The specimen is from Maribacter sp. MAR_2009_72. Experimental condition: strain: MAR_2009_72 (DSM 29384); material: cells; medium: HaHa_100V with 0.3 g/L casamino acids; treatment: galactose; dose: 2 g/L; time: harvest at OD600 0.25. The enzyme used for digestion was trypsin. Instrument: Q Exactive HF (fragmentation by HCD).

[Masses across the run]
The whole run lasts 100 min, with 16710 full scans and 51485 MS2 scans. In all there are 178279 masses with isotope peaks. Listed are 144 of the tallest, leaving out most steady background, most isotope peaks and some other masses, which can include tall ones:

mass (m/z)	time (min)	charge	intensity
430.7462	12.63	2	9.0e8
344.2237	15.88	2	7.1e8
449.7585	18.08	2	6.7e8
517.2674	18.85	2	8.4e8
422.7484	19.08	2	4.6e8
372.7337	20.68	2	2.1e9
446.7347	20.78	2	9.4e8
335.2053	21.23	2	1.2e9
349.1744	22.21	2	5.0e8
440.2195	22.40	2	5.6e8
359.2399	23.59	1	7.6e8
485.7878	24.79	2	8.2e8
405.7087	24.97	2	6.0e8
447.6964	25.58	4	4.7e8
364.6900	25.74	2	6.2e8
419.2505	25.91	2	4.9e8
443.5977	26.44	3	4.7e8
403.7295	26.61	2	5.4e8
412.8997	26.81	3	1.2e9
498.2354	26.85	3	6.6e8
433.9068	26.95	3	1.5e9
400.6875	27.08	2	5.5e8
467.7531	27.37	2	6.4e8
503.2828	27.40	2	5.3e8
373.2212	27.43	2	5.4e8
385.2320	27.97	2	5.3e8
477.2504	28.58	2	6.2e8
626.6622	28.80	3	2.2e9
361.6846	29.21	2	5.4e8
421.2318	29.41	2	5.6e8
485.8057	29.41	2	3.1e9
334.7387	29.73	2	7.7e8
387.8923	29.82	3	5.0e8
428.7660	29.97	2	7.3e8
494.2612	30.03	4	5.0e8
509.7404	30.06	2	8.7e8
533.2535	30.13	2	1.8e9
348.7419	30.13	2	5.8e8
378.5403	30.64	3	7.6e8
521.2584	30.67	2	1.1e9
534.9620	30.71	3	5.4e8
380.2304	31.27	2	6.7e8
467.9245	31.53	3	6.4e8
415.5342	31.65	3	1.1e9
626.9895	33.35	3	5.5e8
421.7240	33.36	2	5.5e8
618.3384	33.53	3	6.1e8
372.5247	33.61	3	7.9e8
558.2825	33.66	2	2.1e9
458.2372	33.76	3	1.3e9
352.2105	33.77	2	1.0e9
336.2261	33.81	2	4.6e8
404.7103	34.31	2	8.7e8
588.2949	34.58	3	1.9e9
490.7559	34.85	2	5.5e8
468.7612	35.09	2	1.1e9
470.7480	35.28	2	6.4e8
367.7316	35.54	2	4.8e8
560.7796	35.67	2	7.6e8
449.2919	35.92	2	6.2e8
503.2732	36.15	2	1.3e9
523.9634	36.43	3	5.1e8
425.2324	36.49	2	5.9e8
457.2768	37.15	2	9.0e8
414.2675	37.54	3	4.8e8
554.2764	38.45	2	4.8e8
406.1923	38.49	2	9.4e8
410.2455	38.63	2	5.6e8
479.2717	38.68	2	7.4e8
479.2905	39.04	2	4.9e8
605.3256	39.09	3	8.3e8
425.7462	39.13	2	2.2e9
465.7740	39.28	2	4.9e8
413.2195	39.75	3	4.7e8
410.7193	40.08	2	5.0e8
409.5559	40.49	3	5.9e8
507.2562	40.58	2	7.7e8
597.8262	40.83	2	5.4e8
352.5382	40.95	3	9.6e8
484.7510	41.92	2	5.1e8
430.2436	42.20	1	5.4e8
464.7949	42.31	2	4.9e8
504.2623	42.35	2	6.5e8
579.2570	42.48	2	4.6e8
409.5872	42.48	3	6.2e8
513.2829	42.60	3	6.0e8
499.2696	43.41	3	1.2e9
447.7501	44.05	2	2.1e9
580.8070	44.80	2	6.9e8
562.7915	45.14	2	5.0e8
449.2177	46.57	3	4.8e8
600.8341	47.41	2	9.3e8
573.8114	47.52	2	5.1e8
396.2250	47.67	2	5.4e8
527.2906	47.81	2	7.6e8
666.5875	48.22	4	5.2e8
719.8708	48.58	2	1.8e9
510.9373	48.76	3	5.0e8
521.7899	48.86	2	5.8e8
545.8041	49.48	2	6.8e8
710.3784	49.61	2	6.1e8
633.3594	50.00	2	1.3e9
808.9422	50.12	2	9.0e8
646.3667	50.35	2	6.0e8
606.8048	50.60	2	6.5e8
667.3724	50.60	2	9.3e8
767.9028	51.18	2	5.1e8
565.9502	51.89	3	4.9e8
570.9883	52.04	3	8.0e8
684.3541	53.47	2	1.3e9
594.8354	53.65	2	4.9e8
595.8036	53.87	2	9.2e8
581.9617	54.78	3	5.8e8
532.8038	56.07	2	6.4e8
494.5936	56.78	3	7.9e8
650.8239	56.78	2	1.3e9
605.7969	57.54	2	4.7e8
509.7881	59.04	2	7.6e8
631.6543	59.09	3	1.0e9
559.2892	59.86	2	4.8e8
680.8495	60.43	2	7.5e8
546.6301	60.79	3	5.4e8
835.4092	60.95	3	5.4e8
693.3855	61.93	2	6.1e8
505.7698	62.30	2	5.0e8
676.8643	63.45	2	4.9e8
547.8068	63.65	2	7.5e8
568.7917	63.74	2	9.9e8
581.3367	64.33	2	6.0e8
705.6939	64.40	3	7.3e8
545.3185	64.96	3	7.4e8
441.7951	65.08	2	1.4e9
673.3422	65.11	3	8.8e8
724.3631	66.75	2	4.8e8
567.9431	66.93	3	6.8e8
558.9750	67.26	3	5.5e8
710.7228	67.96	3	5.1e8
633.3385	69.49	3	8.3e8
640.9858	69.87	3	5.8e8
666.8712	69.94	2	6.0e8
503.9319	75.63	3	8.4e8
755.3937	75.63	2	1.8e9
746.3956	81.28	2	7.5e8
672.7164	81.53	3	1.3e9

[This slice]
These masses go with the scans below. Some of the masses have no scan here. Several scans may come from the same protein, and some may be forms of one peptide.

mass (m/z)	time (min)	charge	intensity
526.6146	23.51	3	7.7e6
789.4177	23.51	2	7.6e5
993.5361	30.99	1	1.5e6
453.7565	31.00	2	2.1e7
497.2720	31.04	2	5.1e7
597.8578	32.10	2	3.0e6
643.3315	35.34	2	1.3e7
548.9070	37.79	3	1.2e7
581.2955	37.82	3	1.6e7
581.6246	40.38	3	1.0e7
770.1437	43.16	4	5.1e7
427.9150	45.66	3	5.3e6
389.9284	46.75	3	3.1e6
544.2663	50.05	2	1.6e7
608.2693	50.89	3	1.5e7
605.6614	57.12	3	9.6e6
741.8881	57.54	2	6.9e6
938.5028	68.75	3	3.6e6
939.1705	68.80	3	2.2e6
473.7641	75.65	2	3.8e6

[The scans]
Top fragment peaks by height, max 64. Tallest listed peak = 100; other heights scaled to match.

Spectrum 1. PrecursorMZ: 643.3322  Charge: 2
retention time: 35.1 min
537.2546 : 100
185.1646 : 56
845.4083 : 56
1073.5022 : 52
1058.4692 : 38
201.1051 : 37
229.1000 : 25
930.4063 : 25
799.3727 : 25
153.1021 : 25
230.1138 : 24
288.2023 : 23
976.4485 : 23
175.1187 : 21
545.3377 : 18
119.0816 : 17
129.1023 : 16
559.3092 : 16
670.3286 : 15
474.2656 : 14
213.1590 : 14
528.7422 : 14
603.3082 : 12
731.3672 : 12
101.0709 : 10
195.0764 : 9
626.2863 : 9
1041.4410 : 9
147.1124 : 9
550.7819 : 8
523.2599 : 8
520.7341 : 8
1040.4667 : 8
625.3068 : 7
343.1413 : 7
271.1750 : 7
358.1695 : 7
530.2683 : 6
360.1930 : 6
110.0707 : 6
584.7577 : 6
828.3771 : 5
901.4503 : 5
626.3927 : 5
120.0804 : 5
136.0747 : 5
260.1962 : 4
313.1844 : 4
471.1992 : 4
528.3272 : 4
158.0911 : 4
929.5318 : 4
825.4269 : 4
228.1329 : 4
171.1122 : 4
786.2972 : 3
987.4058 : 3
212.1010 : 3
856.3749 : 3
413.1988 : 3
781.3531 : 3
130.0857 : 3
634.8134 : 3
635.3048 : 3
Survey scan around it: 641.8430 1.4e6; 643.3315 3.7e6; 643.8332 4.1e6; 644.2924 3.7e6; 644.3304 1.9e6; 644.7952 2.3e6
Top hit: VIPMNQEGELR
Posterior probability: 0.99
Competing matches: none
Annotated peaks: immonium Q 101.0709 | y1-NH3 158.0911 | y1 175.1187 | a2 185.1646 | internal-PM-CO 201.1051 | b2 213.1590 | internal-PM 229.1000 | y2-NH3 271.1750 | y2 288.2023 | internal-PMN 343.1413 | internal-PMNQ 471.1992 | y4 474.2656 | y9-NH3^2 528.7422 | y9^2 537.2546 | y5 603.3082 | precursor-NH3^2 634.8134 | y6 731.3672 | y7-NH3 828.3771 | y7 845.4083 | y8 976.4485 | y9 1073.5022
Looks chimeric with: TQQMEFYGQR [z=2] - b2 230.1138 | b3 358.1695 | y4 523.2599 | y5 670.3286 | y6 799.3727 | y7 930.4063 | y8 1058.4692

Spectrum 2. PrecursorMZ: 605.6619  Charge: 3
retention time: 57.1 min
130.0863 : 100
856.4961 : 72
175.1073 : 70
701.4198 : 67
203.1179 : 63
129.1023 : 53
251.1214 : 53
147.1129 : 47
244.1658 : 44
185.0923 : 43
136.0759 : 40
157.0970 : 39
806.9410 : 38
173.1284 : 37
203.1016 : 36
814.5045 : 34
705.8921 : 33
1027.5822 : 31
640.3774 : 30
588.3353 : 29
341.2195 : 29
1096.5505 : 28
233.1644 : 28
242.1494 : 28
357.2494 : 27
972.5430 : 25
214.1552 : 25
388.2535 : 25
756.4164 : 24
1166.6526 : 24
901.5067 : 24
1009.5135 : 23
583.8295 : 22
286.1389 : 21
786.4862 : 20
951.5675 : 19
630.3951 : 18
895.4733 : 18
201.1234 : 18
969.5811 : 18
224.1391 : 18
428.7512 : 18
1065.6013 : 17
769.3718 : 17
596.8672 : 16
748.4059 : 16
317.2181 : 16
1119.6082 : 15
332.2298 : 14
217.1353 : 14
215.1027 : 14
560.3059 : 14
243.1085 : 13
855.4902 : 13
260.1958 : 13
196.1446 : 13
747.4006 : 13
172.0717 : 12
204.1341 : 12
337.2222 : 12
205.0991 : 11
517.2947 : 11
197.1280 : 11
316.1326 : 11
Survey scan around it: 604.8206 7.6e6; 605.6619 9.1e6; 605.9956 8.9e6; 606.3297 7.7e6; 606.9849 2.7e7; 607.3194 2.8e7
Top hit: TTTTMLTNHILAEAGLK
Posterior probability: 0.99
Competing matches: none
Annotated peaks: y1-H2O 129.1023 | y1-NH3 130.0863 | y1 147.1129 | a2 175.1073 | b2-H2O 185.0923 | b2 203.1016 | internal-AGL 242.1494 | y2 260.1958 | b3-H2O 286.1389 | y3 317.2181 | y4 388.2535 | y5 517.2947 | y11^2 583.8295 | y6 588.3353 | y12^2 640.3774 | y7 701.4198 | y13^2 705.8921 | y14^2 756.4164 | y15^2 806.9410 | y8 814.5045 | y9 951.5675 | y10 1065.6013 | b10-H2O 1096.5505 | y11 1166.6526

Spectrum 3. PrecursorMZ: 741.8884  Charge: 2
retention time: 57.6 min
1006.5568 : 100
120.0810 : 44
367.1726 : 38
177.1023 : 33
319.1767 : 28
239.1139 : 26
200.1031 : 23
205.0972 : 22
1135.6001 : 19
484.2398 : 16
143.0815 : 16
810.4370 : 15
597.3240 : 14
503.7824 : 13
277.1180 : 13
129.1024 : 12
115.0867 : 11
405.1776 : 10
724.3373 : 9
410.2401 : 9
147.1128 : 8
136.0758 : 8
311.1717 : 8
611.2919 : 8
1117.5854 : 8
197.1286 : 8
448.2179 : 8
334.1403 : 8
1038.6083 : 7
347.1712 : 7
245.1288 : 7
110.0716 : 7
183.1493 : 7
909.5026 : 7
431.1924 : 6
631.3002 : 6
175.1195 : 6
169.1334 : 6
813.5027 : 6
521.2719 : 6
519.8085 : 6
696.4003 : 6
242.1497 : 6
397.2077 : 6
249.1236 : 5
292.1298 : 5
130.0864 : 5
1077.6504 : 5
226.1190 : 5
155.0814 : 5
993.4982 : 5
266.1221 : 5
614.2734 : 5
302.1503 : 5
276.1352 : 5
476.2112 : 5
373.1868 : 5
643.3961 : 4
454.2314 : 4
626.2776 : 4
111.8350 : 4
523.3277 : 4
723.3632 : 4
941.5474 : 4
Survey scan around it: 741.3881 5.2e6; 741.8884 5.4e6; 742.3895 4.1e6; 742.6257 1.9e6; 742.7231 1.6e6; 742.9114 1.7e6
Top hit: AAGFEPVNVLSSYK picked at isotope +1
Posterior probability: 0.99
Competing matches: none
Annotated peaks: a2 115.0867 | immonium F 120.0810 | y1-H2O 129.1024 | y1-NH3 130.0864 | immonium Y 136.0758 | b2 143.0815 | y1 147.1128 | internal-PV-CO 169.1334 | internal-GF-CO 177.1023 | internal-PV 197.1286 | b3 200.1031 | internal-GF 205.0972 | internal-FE-CO 249.1236 | internal-AGF 276.1352 | internal-FE 277.1180 | internal-PVN 311.1717 | a4 319.1767 | internal-GFE 334.1403 | b4 347.1712 | y3 397.2077 | internal-AGFE 405.1776 | internal-PVNV 410.2401 | internal-GFEP 431.1924 | a5 448.2179 | b5 476.2112 | y4 484.2398 | y9^2 503.7824 | internal-PVNVL 523.3277 | y5 597.3240 | y7 810.4370 | y8 909.5026 | y9 1006.5568 | y10-H2O 1117.5854 | y10 1135.6001

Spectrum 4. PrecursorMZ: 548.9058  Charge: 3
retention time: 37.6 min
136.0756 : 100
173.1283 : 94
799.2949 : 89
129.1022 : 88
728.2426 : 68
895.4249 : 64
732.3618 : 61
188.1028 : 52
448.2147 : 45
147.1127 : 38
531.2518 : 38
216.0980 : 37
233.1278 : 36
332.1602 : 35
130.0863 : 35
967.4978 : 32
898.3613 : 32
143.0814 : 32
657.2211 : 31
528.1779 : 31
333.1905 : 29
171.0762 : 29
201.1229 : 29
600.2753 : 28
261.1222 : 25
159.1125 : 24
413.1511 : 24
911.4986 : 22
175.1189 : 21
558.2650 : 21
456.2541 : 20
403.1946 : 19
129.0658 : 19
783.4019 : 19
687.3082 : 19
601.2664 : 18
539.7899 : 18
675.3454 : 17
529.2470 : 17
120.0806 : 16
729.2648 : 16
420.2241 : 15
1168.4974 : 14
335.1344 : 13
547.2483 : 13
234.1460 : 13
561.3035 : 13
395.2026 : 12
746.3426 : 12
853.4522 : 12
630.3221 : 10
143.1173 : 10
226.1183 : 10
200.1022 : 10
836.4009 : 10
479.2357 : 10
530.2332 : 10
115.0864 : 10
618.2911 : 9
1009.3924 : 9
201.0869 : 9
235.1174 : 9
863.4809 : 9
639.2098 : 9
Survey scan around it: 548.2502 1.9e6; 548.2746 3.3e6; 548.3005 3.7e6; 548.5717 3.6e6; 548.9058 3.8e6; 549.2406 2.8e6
Top hit: not identified

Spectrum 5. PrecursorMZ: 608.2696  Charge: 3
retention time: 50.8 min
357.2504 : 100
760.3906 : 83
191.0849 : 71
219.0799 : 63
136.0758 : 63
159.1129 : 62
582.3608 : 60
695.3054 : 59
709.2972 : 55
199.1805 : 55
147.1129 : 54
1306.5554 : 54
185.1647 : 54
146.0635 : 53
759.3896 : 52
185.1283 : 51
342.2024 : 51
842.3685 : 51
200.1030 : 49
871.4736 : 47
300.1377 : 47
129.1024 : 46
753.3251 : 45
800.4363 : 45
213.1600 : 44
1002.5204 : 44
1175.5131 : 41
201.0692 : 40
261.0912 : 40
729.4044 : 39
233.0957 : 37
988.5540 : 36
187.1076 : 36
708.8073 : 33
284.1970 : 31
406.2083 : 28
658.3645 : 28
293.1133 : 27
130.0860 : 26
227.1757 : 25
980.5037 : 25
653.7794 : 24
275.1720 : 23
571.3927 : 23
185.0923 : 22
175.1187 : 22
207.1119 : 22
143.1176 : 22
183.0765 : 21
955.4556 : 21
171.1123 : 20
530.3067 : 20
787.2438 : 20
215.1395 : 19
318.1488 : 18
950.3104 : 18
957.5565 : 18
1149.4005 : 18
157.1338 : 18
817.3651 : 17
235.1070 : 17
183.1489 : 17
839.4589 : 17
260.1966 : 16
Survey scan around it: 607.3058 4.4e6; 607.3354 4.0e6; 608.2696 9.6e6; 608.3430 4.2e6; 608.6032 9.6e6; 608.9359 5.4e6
Top hit: not identified
Some peaks fit a peptide that may have been co-isolated: IAVIGSGPSGLAAAQQLNR [z=3] - y1 175.1187 | b2 185.1283 | b3 284.1970 | y4 530.3067 | y5 658.3645 | y6 729.4044 | y7 800.4363 | b10 839.4589 | y8 871.4736

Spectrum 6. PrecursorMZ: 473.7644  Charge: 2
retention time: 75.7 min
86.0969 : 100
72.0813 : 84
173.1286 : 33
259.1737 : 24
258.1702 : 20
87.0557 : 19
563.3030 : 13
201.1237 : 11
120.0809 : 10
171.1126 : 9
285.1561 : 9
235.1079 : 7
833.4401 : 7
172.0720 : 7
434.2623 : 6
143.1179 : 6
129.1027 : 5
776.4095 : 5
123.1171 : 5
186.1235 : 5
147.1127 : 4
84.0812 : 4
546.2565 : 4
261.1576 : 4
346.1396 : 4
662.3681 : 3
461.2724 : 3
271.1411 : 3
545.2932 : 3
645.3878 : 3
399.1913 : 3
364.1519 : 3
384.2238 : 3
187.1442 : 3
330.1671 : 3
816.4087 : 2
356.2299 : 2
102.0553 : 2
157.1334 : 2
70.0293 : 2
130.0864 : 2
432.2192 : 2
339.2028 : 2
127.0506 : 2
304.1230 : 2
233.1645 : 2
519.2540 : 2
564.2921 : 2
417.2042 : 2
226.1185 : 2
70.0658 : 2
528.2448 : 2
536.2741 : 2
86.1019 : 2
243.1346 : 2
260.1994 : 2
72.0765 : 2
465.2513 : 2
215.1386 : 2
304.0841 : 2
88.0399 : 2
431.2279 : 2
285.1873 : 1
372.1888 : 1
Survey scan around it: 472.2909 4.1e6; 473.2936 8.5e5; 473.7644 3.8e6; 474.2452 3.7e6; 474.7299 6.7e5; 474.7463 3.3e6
Top hit: AVNSDLLSK
Posterior probability: 0.30
Competing matches: something unlisted (confidence 0.70)
Annotated peaks: immonium V 72.0813 | immonium K-NH3 84.0812 | immonium L/I 86.0969 | immonium N 87.0557 | immonium D 88.0399 | y1-H2O 129.1027 | y1-NH3 130.0864 | a2 143.1179 | y1 147.1127 | b2 171.1126 | internal-LS-CO 173.1286 | internal-LS 201.1237 | b3 285.1561 | b4 372.1888 | precursor-NH3^2 465.2513 | y6 662.3681 | y7 776.4095

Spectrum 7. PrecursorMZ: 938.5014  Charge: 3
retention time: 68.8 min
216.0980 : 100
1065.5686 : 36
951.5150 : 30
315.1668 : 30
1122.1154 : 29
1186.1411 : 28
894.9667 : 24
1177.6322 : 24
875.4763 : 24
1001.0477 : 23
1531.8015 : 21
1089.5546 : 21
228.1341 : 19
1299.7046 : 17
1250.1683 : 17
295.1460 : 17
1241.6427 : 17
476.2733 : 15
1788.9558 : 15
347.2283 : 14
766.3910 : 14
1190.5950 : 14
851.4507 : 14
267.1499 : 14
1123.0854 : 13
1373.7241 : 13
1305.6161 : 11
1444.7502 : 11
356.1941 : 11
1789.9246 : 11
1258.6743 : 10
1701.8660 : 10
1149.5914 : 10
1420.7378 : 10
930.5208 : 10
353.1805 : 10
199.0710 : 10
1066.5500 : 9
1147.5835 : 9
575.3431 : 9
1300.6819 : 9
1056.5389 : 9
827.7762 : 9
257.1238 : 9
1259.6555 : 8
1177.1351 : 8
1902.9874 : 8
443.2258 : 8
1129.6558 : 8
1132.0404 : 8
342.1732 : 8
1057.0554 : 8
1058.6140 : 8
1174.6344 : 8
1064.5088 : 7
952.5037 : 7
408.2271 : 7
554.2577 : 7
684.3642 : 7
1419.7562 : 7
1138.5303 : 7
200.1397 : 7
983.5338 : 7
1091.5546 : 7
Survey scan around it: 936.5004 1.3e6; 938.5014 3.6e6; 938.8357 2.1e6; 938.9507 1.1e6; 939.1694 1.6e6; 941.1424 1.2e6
Top hit: SQVQQLEVISGLSADEAKNQLVESLK
Posterior probability: 0.99
Competing matches: none
Annotated peaks: b2-NH3 199.0710 | internal-AK 200.1397 | b2 216.0980 | internal-QV 228.1341 | internal-QQ 257.1238 | b3 315.1668 | y3 347.2283 | internal-QVQ 356.1941 | b4 443.2258 | y4 476.2733 | b5-NH3 554.2577 | y5 575.3431 | b6 684.3642 | y14^2 766.3910 | y16^2 851.4507 | y17^2 894.9667 | y8 930.5208 | y18^2 951.5150 | y19^2 1001.0477 | y20-NH3^2 1057.0554 | y9 1058.6140 | y20^2 1065.5686 | y21^2 1122.1154 | y10 1129.6558 | y22-H2O^2 1177.1351 | y22-NH3^2 1177.6322 | y22^2 1186.1411 | y23-NH3^2 1241.6427 | y23^2 1250.1683 | y24^2 1299.7046 | y12 1373.7241 | y13 1444.7502 | y14 1531.8015 | y17 1788.9558

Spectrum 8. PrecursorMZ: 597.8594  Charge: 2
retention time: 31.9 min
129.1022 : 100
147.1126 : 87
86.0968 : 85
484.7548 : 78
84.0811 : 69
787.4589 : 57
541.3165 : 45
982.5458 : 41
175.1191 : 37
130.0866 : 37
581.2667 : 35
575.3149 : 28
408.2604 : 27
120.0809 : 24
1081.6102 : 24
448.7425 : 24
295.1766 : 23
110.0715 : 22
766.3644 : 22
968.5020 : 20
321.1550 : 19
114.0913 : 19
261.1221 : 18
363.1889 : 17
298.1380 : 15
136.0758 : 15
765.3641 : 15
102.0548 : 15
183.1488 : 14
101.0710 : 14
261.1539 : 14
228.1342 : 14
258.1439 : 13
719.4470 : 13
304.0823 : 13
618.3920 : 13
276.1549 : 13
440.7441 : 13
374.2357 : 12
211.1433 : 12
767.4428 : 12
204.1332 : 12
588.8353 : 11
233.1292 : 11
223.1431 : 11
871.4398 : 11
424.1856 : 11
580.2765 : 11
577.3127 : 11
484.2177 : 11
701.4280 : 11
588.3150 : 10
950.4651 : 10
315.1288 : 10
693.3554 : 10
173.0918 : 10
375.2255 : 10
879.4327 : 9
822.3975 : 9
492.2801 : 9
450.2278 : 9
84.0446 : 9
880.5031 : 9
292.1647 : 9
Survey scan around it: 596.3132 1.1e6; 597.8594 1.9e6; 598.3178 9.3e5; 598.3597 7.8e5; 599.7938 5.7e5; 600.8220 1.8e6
Top hit: LIHIIELSEK
Posterior probability: 0.70
Competing matches: something unlisted (confidence 0.30)
Annotated peaks: immonium E-H2O 84.0446 | immonium K-NH3 84.0811 | immonium L/I 86.0968 | immonium E 102.0548 | immonium H 110.0715 | y1-H2O 129.1022 | y1-NH3 130.0866 | y1 147.1126 | y2-H2O 258.1439 | y2 276.1549 | y3 363.1889 | y9^2 541.3165 | b6-H2O 701.4280 | b6 719.4470 | y9 1081.6102

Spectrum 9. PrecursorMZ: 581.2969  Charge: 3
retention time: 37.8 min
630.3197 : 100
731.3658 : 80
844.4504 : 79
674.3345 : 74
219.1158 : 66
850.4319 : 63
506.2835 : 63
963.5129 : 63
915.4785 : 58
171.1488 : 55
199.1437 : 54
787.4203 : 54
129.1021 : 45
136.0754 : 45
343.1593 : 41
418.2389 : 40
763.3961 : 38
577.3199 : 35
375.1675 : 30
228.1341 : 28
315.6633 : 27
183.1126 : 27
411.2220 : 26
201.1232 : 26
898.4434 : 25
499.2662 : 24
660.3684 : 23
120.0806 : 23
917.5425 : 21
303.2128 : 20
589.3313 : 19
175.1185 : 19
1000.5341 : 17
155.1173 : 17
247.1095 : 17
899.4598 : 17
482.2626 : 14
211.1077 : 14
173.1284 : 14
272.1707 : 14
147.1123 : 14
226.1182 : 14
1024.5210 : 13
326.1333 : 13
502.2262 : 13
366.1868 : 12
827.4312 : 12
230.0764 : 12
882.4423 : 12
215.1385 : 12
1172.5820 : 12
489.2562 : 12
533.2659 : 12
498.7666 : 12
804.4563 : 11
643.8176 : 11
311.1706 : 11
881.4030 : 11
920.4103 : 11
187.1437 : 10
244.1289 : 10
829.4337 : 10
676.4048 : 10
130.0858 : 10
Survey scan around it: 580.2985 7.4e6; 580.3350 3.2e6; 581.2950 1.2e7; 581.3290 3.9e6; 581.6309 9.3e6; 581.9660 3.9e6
Top hit: LNDLNGDGVITPDDRK
Posterior probability: 0.99
Competing matches: none
Annotated peaks: y1-H2O 129.1021 | y1-NH3 130.0858 | y1 147.1123 | b2-NH3 211.1077 | b2 228.1341 | internal-GDG 230.0764 | y2 303.2128 | y5^2 315.6633 | b3-NH3 326.1333 | b3 343.1593 | y6^2 366.1868 | y3 418.2389 | y4 533.2659 | y5 630.3197 | y12^2 643.8176 | y6 731.3658 | y7 844.4504 | b9-NH3 881.4030 | y9 1000.5341 | y11 1172.5820

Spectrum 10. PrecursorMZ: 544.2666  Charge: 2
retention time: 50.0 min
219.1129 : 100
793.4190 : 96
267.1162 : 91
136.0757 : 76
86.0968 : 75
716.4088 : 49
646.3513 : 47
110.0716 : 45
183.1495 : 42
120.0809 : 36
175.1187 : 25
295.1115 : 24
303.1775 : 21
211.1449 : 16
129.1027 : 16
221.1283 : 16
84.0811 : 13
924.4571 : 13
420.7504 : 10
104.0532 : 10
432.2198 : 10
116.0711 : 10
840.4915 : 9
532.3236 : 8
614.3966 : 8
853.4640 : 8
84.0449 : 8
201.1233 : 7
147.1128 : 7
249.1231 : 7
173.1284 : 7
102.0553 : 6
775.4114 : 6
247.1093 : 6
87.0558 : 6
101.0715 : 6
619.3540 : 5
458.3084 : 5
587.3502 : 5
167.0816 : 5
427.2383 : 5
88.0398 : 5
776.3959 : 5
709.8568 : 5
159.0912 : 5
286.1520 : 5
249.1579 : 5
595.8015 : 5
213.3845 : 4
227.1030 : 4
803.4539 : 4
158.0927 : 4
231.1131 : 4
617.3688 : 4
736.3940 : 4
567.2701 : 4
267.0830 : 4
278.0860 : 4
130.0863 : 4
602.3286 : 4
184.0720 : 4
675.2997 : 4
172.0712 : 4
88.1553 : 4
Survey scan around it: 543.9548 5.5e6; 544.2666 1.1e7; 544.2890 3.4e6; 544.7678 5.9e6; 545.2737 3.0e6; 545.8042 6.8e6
Top hit: YMFTLEQR
Posterior probability: 0.99
Competing matches: none
Annotated peaks: immonium E-H2O 84.0449 | immonium L/I 86.0968 | immonium Q 101.0715 | immonium E 102.0553 | immonium M 104.0532 | immonium F 120.0809 | immonium Y 136.0757 | y1-NH3 158.0927 | y1 175.1187 | internal-FT-CO 221.1283 | internal-FT-H2O 231.1131 | internal-FT 249.1231 | a2 267.1162 | y2-NH3 286.1520 | b2 295.1115 | y2 303.1775 | y3 432.2198 | y5 646.3513 | y6-H2O 775.4114 | y6-NH3 776.3959 | y6 793.4190 | y7 924.4571

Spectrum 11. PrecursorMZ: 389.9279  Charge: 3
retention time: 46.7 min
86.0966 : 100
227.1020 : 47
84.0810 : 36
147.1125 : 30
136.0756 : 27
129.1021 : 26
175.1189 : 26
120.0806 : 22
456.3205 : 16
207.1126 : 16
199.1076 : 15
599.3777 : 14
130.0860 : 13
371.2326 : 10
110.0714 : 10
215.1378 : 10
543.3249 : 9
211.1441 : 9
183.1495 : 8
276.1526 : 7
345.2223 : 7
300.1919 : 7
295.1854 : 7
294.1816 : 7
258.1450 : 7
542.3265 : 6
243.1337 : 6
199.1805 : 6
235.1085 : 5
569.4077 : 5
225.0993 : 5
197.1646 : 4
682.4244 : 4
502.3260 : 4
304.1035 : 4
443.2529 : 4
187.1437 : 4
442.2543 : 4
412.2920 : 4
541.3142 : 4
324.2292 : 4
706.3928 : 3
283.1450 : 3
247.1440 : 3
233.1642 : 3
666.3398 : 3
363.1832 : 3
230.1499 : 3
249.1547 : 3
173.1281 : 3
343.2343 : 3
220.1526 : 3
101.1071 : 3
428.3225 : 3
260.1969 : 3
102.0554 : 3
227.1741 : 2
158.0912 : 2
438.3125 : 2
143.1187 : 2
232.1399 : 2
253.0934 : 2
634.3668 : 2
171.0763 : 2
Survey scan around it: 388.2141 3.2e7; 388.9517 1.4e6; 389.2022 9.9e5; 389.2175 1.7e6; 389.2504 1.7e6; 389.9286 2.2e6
Top hit: KTLILPIIEK
Posterior probability: 0.99
Competing matches: none
Annotated peaks: immonium K-NH3 84.0810 | immonium L/I 86.0966 | a1 101.1071 | immonium E 102.0554 | y1-H2O 129.1021 | y1-NH3 130.0860 | y1 147.1125 | b4-NH3^2 220.1526 | b2 230.1499 | y2-H2O 258.1450 | y2 276.1526 | y5^2 300.1919 | internal-ILP 324.2292 | b3 343.2343 | y3-H2O 371.2326 | a4 428.3225 | b4-H2O 438.3125 | b4 456.3205 | y4 502.3260 | b5 569.4077 | y5 599.3777

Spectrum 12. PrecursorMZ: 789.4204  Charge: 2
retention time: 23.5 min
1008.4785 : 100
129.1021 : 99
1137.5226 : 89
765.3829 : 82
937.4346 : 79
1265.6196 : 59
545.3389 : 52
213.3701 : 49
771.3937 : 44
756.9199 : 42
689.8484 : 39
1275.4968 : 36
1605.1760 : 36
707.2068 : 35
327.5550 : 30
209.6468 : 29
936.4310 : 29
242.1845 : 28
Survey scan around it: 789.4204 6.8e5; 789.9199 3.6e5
Top hit: KALKEAGDYEGLQR
Posterior probability: 0.90
Competing matches: none
Annotated peaks: internal-LK 242.1845 | y12^2 689.8484 | y6 765.3829 | y8 937.4346 | y9 1008.4785 | y10 1137.5226 | y11 1265.6196

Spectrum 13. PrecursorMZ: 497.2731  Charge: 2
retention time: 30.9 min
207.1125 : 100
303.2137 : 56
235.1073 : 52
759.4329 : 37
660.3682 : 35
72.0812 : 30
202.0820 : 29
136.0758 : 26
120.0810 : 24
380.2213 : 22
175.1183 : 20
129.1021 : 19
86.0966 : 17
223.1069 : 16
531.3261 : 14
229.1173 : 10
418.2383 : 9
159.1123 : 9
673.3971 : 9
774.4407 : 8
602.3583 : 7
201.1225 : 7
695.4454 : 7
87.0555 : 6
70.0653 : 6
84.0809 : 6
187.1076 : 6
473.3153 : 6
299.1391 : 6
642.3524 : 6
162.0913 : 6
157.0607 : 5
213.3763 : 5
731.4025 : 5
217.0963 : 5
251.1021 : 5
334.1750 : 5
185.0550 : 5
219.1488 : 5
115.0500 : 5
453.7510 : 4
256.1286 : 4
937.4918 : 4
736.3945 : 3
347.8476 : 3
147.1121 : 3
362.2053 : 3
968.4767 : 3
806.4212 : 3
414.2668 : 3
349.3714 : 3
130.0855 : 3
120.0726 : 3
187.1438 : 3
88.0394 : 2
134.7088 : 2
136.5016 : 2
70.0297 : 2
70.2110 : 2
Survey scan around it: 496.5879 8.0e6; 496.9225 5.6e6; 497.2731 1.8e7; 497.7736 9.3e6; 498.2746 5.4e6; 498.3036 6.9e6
Top hit: SFVELDKR
Posterior probability: 0.99
Competing matches: none
Annotated peaks: immonium V 72.0812 | immonium K-NH3 84.0809 | immonium L/I 86.0966 | immonium D 88.0394 | immonium F 120.0810 | y1 175.1183 | internal-VE-CO 201.1225 | a2 207.1125 | b2-H2O 217.0963 | internal-VE 229.1173 | b2 235.1073 | y2 303.2137 | b3 334.1750 | y6^2 380.2213 | y3 418.2383 | y7^2 453.7510 | y4 531.3261 | y5-H2O 642.3524 | y5 660.3682 | y6 759.4329
Looks chimeric with: SNVSYYTAEGLKR [z=3] - b2 202.0820 | y4 473.3153 | y5 602.3583 | y6 673.3971 | y7 774.4407

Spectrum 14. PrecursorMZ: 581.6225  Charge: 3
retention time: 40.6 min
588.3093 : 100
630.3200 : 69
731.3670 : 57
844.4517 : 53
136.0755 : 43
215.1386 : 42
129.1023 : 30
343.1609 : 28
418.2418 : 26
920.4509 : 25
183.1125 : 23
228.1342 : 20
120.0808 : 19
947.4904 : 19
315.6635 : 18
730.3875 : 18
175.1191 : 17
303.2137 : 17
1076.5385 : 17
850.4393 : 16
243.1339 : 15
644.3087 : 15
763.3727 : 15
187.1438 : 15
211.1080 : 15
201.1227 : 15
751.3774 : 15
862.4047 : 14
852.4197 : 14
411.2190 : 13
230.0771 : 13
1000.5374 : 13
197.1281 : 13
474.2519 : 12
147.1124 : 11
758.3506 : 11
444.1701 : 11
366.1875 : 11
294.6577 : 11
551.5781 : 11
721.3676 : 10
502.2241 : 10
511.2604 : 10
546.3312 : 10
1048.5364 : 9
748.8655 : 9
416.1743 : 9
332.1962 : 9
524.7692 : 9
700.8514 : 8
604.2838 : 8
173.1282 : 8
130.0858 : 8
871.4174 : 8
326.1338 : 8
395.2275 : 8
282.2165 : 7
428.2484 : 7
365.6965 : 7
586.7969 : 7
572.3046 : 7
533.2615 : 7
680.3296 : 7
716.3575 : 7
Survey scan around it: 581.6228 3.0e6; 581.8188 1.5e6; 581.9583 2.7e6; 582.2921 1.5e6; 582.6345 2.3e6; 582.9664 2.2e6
Compared with scan 9, this peptide measures about 0.98 Da heavier. Shared peaks include that scan's y3, y4, y5, y5^2, y6, y6^2, y7 and y9. Shifted by that mass, divided by the ion's charge: scan 9's y12^2 to 644.3087.
Top hit: LNDLN[+0.9840]GDGVITPDDRK
Posterior probability: 0.99
Competing matches: none
Annotated peaks: y1-H2O 129.1023 | y1-NH3 130.0858 | y1 147.1124 | b2-NH3 211.1080 | b2 228.1342 | internal-GDG 230.0771 | y2 303.2137 | y5^2 315.6635 | b3-NH3 326.1338 | b3 343.1609 | y6^2 366.1875 | y3 418.2418 | y4 533.2615 | y11^2 586.7969 | y5 630.3200 | y12^2 644.3087 | y13^2 700.8514 | y6 731.3670 | y7 844.4517 | y9 1000.5374

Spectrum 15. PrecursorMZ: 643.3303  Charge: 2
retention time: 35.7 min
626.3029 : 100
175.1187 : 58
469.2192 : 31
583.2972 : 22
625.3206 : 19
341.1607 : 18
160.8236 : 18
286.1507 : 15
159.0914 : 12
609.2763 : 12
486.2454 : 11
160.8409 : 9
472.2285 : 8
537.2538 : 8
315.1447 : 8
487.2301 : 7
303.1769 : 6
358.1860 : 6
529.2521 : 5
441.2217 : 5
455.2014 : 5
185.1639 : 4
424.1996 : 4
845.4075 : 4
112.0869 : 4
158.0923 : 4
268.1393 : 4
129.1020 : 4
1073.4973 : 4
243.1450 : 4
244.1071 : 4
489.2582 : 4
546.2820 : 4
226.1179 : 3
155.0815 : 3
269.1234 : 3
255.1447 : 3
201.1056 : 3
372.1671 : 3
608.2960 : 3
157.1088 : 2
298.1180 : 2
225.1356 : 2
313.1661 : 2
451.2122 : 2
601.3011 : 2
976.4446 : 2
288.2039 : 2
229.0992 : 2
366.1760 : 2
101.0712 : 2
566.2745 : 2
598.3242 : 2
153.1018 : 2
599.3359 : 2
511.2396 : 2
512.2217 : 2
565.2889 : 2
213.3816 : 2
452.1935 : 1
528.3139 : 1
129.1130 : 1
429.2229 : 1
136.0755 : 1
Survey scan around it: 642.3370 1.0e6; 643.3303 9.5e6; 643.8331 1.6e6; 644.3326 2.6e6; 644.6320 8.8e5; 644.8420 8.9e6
Same precursor as scan 1. Recurring here: that scan's y1, y2, y7, y8, y9 and y9^2.
Top hit: VIPMNQEGELR
Posterior probability: 0.99
Competing matches: none
Annotated peaks: immonium Q 101.0712 | immonium R-NH3 112.0869 | immonium R 129.1130 | y1-H2O 157.1088 | y1-NH3 158.0923 | y1 175.1187 | a2 185.1639 | y2 288.2039 | y9^2 537.2538 | y7 845.4075 | y8 976.4446 | y9 1073.4973

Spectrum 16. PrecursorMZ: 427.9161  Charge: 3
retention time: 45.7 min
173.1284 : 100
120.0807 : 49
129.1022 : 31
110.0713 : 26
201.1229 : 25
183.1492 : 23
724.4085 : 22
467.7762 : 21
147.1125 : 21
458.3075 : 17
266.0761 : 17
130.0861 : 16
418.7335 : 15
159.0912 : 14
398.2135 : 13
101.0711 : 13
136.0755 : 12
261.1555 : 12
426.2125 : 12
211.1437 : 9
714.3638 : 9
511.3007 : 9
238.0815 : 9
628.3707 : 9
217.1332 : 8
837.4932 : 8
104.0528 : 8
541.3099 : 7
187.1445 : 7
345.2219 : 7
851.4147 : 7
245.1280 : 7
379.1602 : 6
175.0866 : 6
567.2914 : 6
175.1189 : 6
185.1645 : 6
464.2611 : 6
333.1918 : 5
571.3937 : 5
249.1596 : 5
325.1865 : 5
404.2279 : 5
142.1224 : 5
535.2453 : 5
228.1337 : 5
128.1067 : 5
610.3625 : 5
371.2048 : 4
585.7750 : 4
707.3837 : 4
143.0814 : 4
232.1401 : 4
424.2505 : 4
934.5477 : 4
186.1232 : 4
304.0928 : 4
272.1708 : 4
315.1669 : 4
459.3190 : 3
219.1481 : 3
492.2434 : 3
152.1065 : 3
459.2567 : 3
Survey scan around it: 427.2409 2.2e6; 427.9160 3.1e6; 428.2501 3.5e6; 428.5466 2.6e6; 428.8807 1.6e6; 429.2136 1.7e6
Top hit: unknown

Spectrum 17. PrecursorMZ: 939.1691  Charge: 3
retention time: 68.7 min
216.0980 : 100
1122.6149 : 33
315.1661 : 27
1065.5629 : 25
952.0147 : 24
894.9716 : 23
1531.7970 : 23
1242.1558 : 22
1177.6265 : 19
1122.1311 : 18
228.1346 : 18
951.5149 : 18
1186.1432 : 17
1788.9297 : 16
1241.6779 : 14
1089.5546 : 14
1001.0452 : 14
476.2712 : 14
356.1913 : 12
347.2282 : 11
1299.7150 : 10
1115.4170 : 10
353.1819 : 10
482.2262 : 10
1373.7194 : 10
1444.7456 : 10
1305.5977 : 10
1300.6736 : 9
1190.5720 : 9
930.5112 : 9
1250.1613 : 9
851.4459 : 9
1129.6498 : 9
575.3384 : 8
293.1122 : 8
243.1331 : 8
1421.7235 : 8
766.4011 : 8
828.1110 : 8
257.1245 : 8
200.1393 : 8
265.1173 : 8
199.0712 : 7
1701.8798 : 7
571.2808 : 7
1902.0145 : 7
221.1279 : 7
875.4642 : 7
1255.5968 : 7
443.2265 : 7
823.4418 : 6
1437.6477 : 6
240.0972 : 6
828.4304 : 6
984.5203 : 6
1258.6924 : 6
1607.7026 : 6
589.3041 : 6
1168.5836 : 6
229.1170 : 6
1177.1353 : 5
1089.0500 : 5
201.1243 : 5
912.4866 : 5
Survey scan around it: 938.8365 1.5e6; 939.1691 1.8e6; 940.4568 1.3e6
Top hit: SQVQQLEVISGLSADEAKNQLVESLK picked at isotope +2
Posterior probability: 0.99
Competing matches: none
Annotated peaks: b2-NH3 199.0712 | internal-AK 200.1393 | internal-IS 201.1243 | b2 216.0980 | internal-QV 228.1346 | internal-EV 229.1170 | internal-LE 243.1331 | internal-QQ 257.1245 | b3 315.1661 | y3 347.2282 | internal-QVQ 356.1913 | b4 443.2265 | y4 476.2712 | b5 571.2808 | y5 575.3384 | y14^2 766.4011 | y16^2 851.4459 | y17^2 894.9716 | b8 912.4866 | y8 930.5112 | y18^2 951.5149 | y18^2 iso1 952.0147 | y19^2 1001.0452 | y20^2 1065.5629 | y21^2 1122.1311 | y10 1129.6498 | y22-H2O^2 1177.1353 | y22-NH3^2 1177.6265 | y22^2 1186.1432 | y11-NH3 1241.6779 | y23^2 1250.1613 | y11 1258.6924 | y24^2 1299.7150 | y12 1373.7194 | y13 1444.7456 | y14 1531.7970 | y16 1701.8798 | y17 1788.9297 | y18 1902.0145

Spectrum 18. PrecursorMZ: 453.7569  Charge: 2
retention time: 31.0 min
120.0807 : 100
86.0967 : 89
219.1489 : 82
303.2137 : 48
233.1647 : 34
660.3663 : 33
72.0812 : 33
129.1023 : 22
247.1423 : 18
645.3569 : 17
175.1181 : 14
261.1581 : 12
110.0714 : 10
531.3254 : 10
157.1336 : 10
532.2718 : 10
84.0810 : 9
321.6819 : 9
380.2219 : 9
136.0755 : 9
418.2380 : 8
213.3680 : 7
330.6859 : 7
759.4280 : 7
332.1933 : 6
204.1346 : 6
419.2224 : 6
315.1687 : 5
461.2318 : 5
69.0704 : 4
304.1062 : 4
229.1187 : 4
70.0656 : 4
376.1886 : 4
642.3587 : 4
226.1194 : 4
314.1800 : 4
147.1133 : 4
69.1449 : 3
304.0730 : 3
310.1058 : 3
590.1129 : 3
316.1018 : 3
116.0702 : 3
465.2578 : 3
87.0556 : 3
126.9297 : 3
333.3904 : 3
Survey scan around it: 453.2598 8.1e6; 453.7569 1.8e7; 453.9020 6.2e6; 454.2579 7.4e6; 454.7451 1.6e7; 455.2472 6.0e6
Against scan 13, this peptide measures about 87.03 Da lighter. Recurring here: that scan's y1, y2, y3, y4, y5, y6 and y6^2. Moved by the same mass: that scan's b3 to 247.1423 (b2 here).
Top hit: FVELDKR
Posterior probability: 0.99
Competing matches: none
Annotated peaks: immonium V 72.0812 | immonium K-NH3 84.0810 | immonium L/I 86.0967 | immonium F 120.0807 | y1 175.1181 | a2 219.1489 | internal-VE 229.1187 | b2 247.1423 | y2 303.2137 | y5-H2O^2 321.6819 | y5^2 330.6859 | b3 376.1886 | y6^2 380.2219 | y3 418.2380 | y4 531.3254 | y5-H2O 642.3587 | y5 660.3663 | y6 759.4280

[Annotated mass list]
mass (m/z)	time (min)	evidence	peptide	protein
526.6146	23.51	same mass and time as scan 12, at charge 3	KALKEAGDYEGLQR	-
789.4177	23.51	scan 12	KALKEAGDYEGLQR	-
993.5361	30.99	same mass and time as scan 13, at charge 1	SFVELDKR	Citrate synthase (A0ABY0UQN9)
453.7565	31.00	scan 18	FVELDKR	Citrate synthase (A0ABY0UQN9)
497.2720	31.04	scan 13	SFVELDKR	Citrate synthase (A0ABY0UQN9)
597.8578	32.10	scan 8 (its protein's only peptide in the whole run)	LIHIIELSEK (uncertain)	Uncharacterized protein (A0ABY0UG17), if the peptide is right (rests on one peptide)
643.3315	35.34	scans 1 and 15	VIPMNQEGELR	-
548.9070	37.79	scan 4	unknown	-
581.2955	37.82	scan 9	LNDLNGDGVITPDDRK	-
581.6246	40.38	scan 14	LNDLN[+0.9840]GDGVITPDDRK	-
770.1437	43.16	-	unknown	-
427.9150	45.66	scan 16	unknown	-
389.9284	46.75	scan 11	KTLILPIIEK	-
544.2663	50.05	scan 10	YMFTLEQR	-
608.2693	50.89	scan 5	unknown	-
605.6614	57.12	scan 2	TTTTMLTNHILAEAGLK	-
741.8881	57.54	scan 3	AAGFEPVNVLSSYK picked at isotope +1	-
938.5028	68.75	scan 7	SQVQQLEVISGLSADEAKNQLVESLK	-
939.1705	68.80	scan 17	SQVQQLEVISGLSADEAKNQLVESLK picked at isotope +2	-
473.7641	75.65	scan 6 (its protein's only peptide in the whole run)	AVNSDLLSK (only a guess)	Helix-turn-helix domain-containing protein (A0A1H4UQR1), if the peptide is right (rests on one peptide)

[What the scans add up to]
- Scans 13 and 18: 2 peptides of Citrate synthase (SAMN05192545_2635, A0ABY0UQN9, Maribacter dokdonensis). These scans cover residues 421-428 of its 428 residues.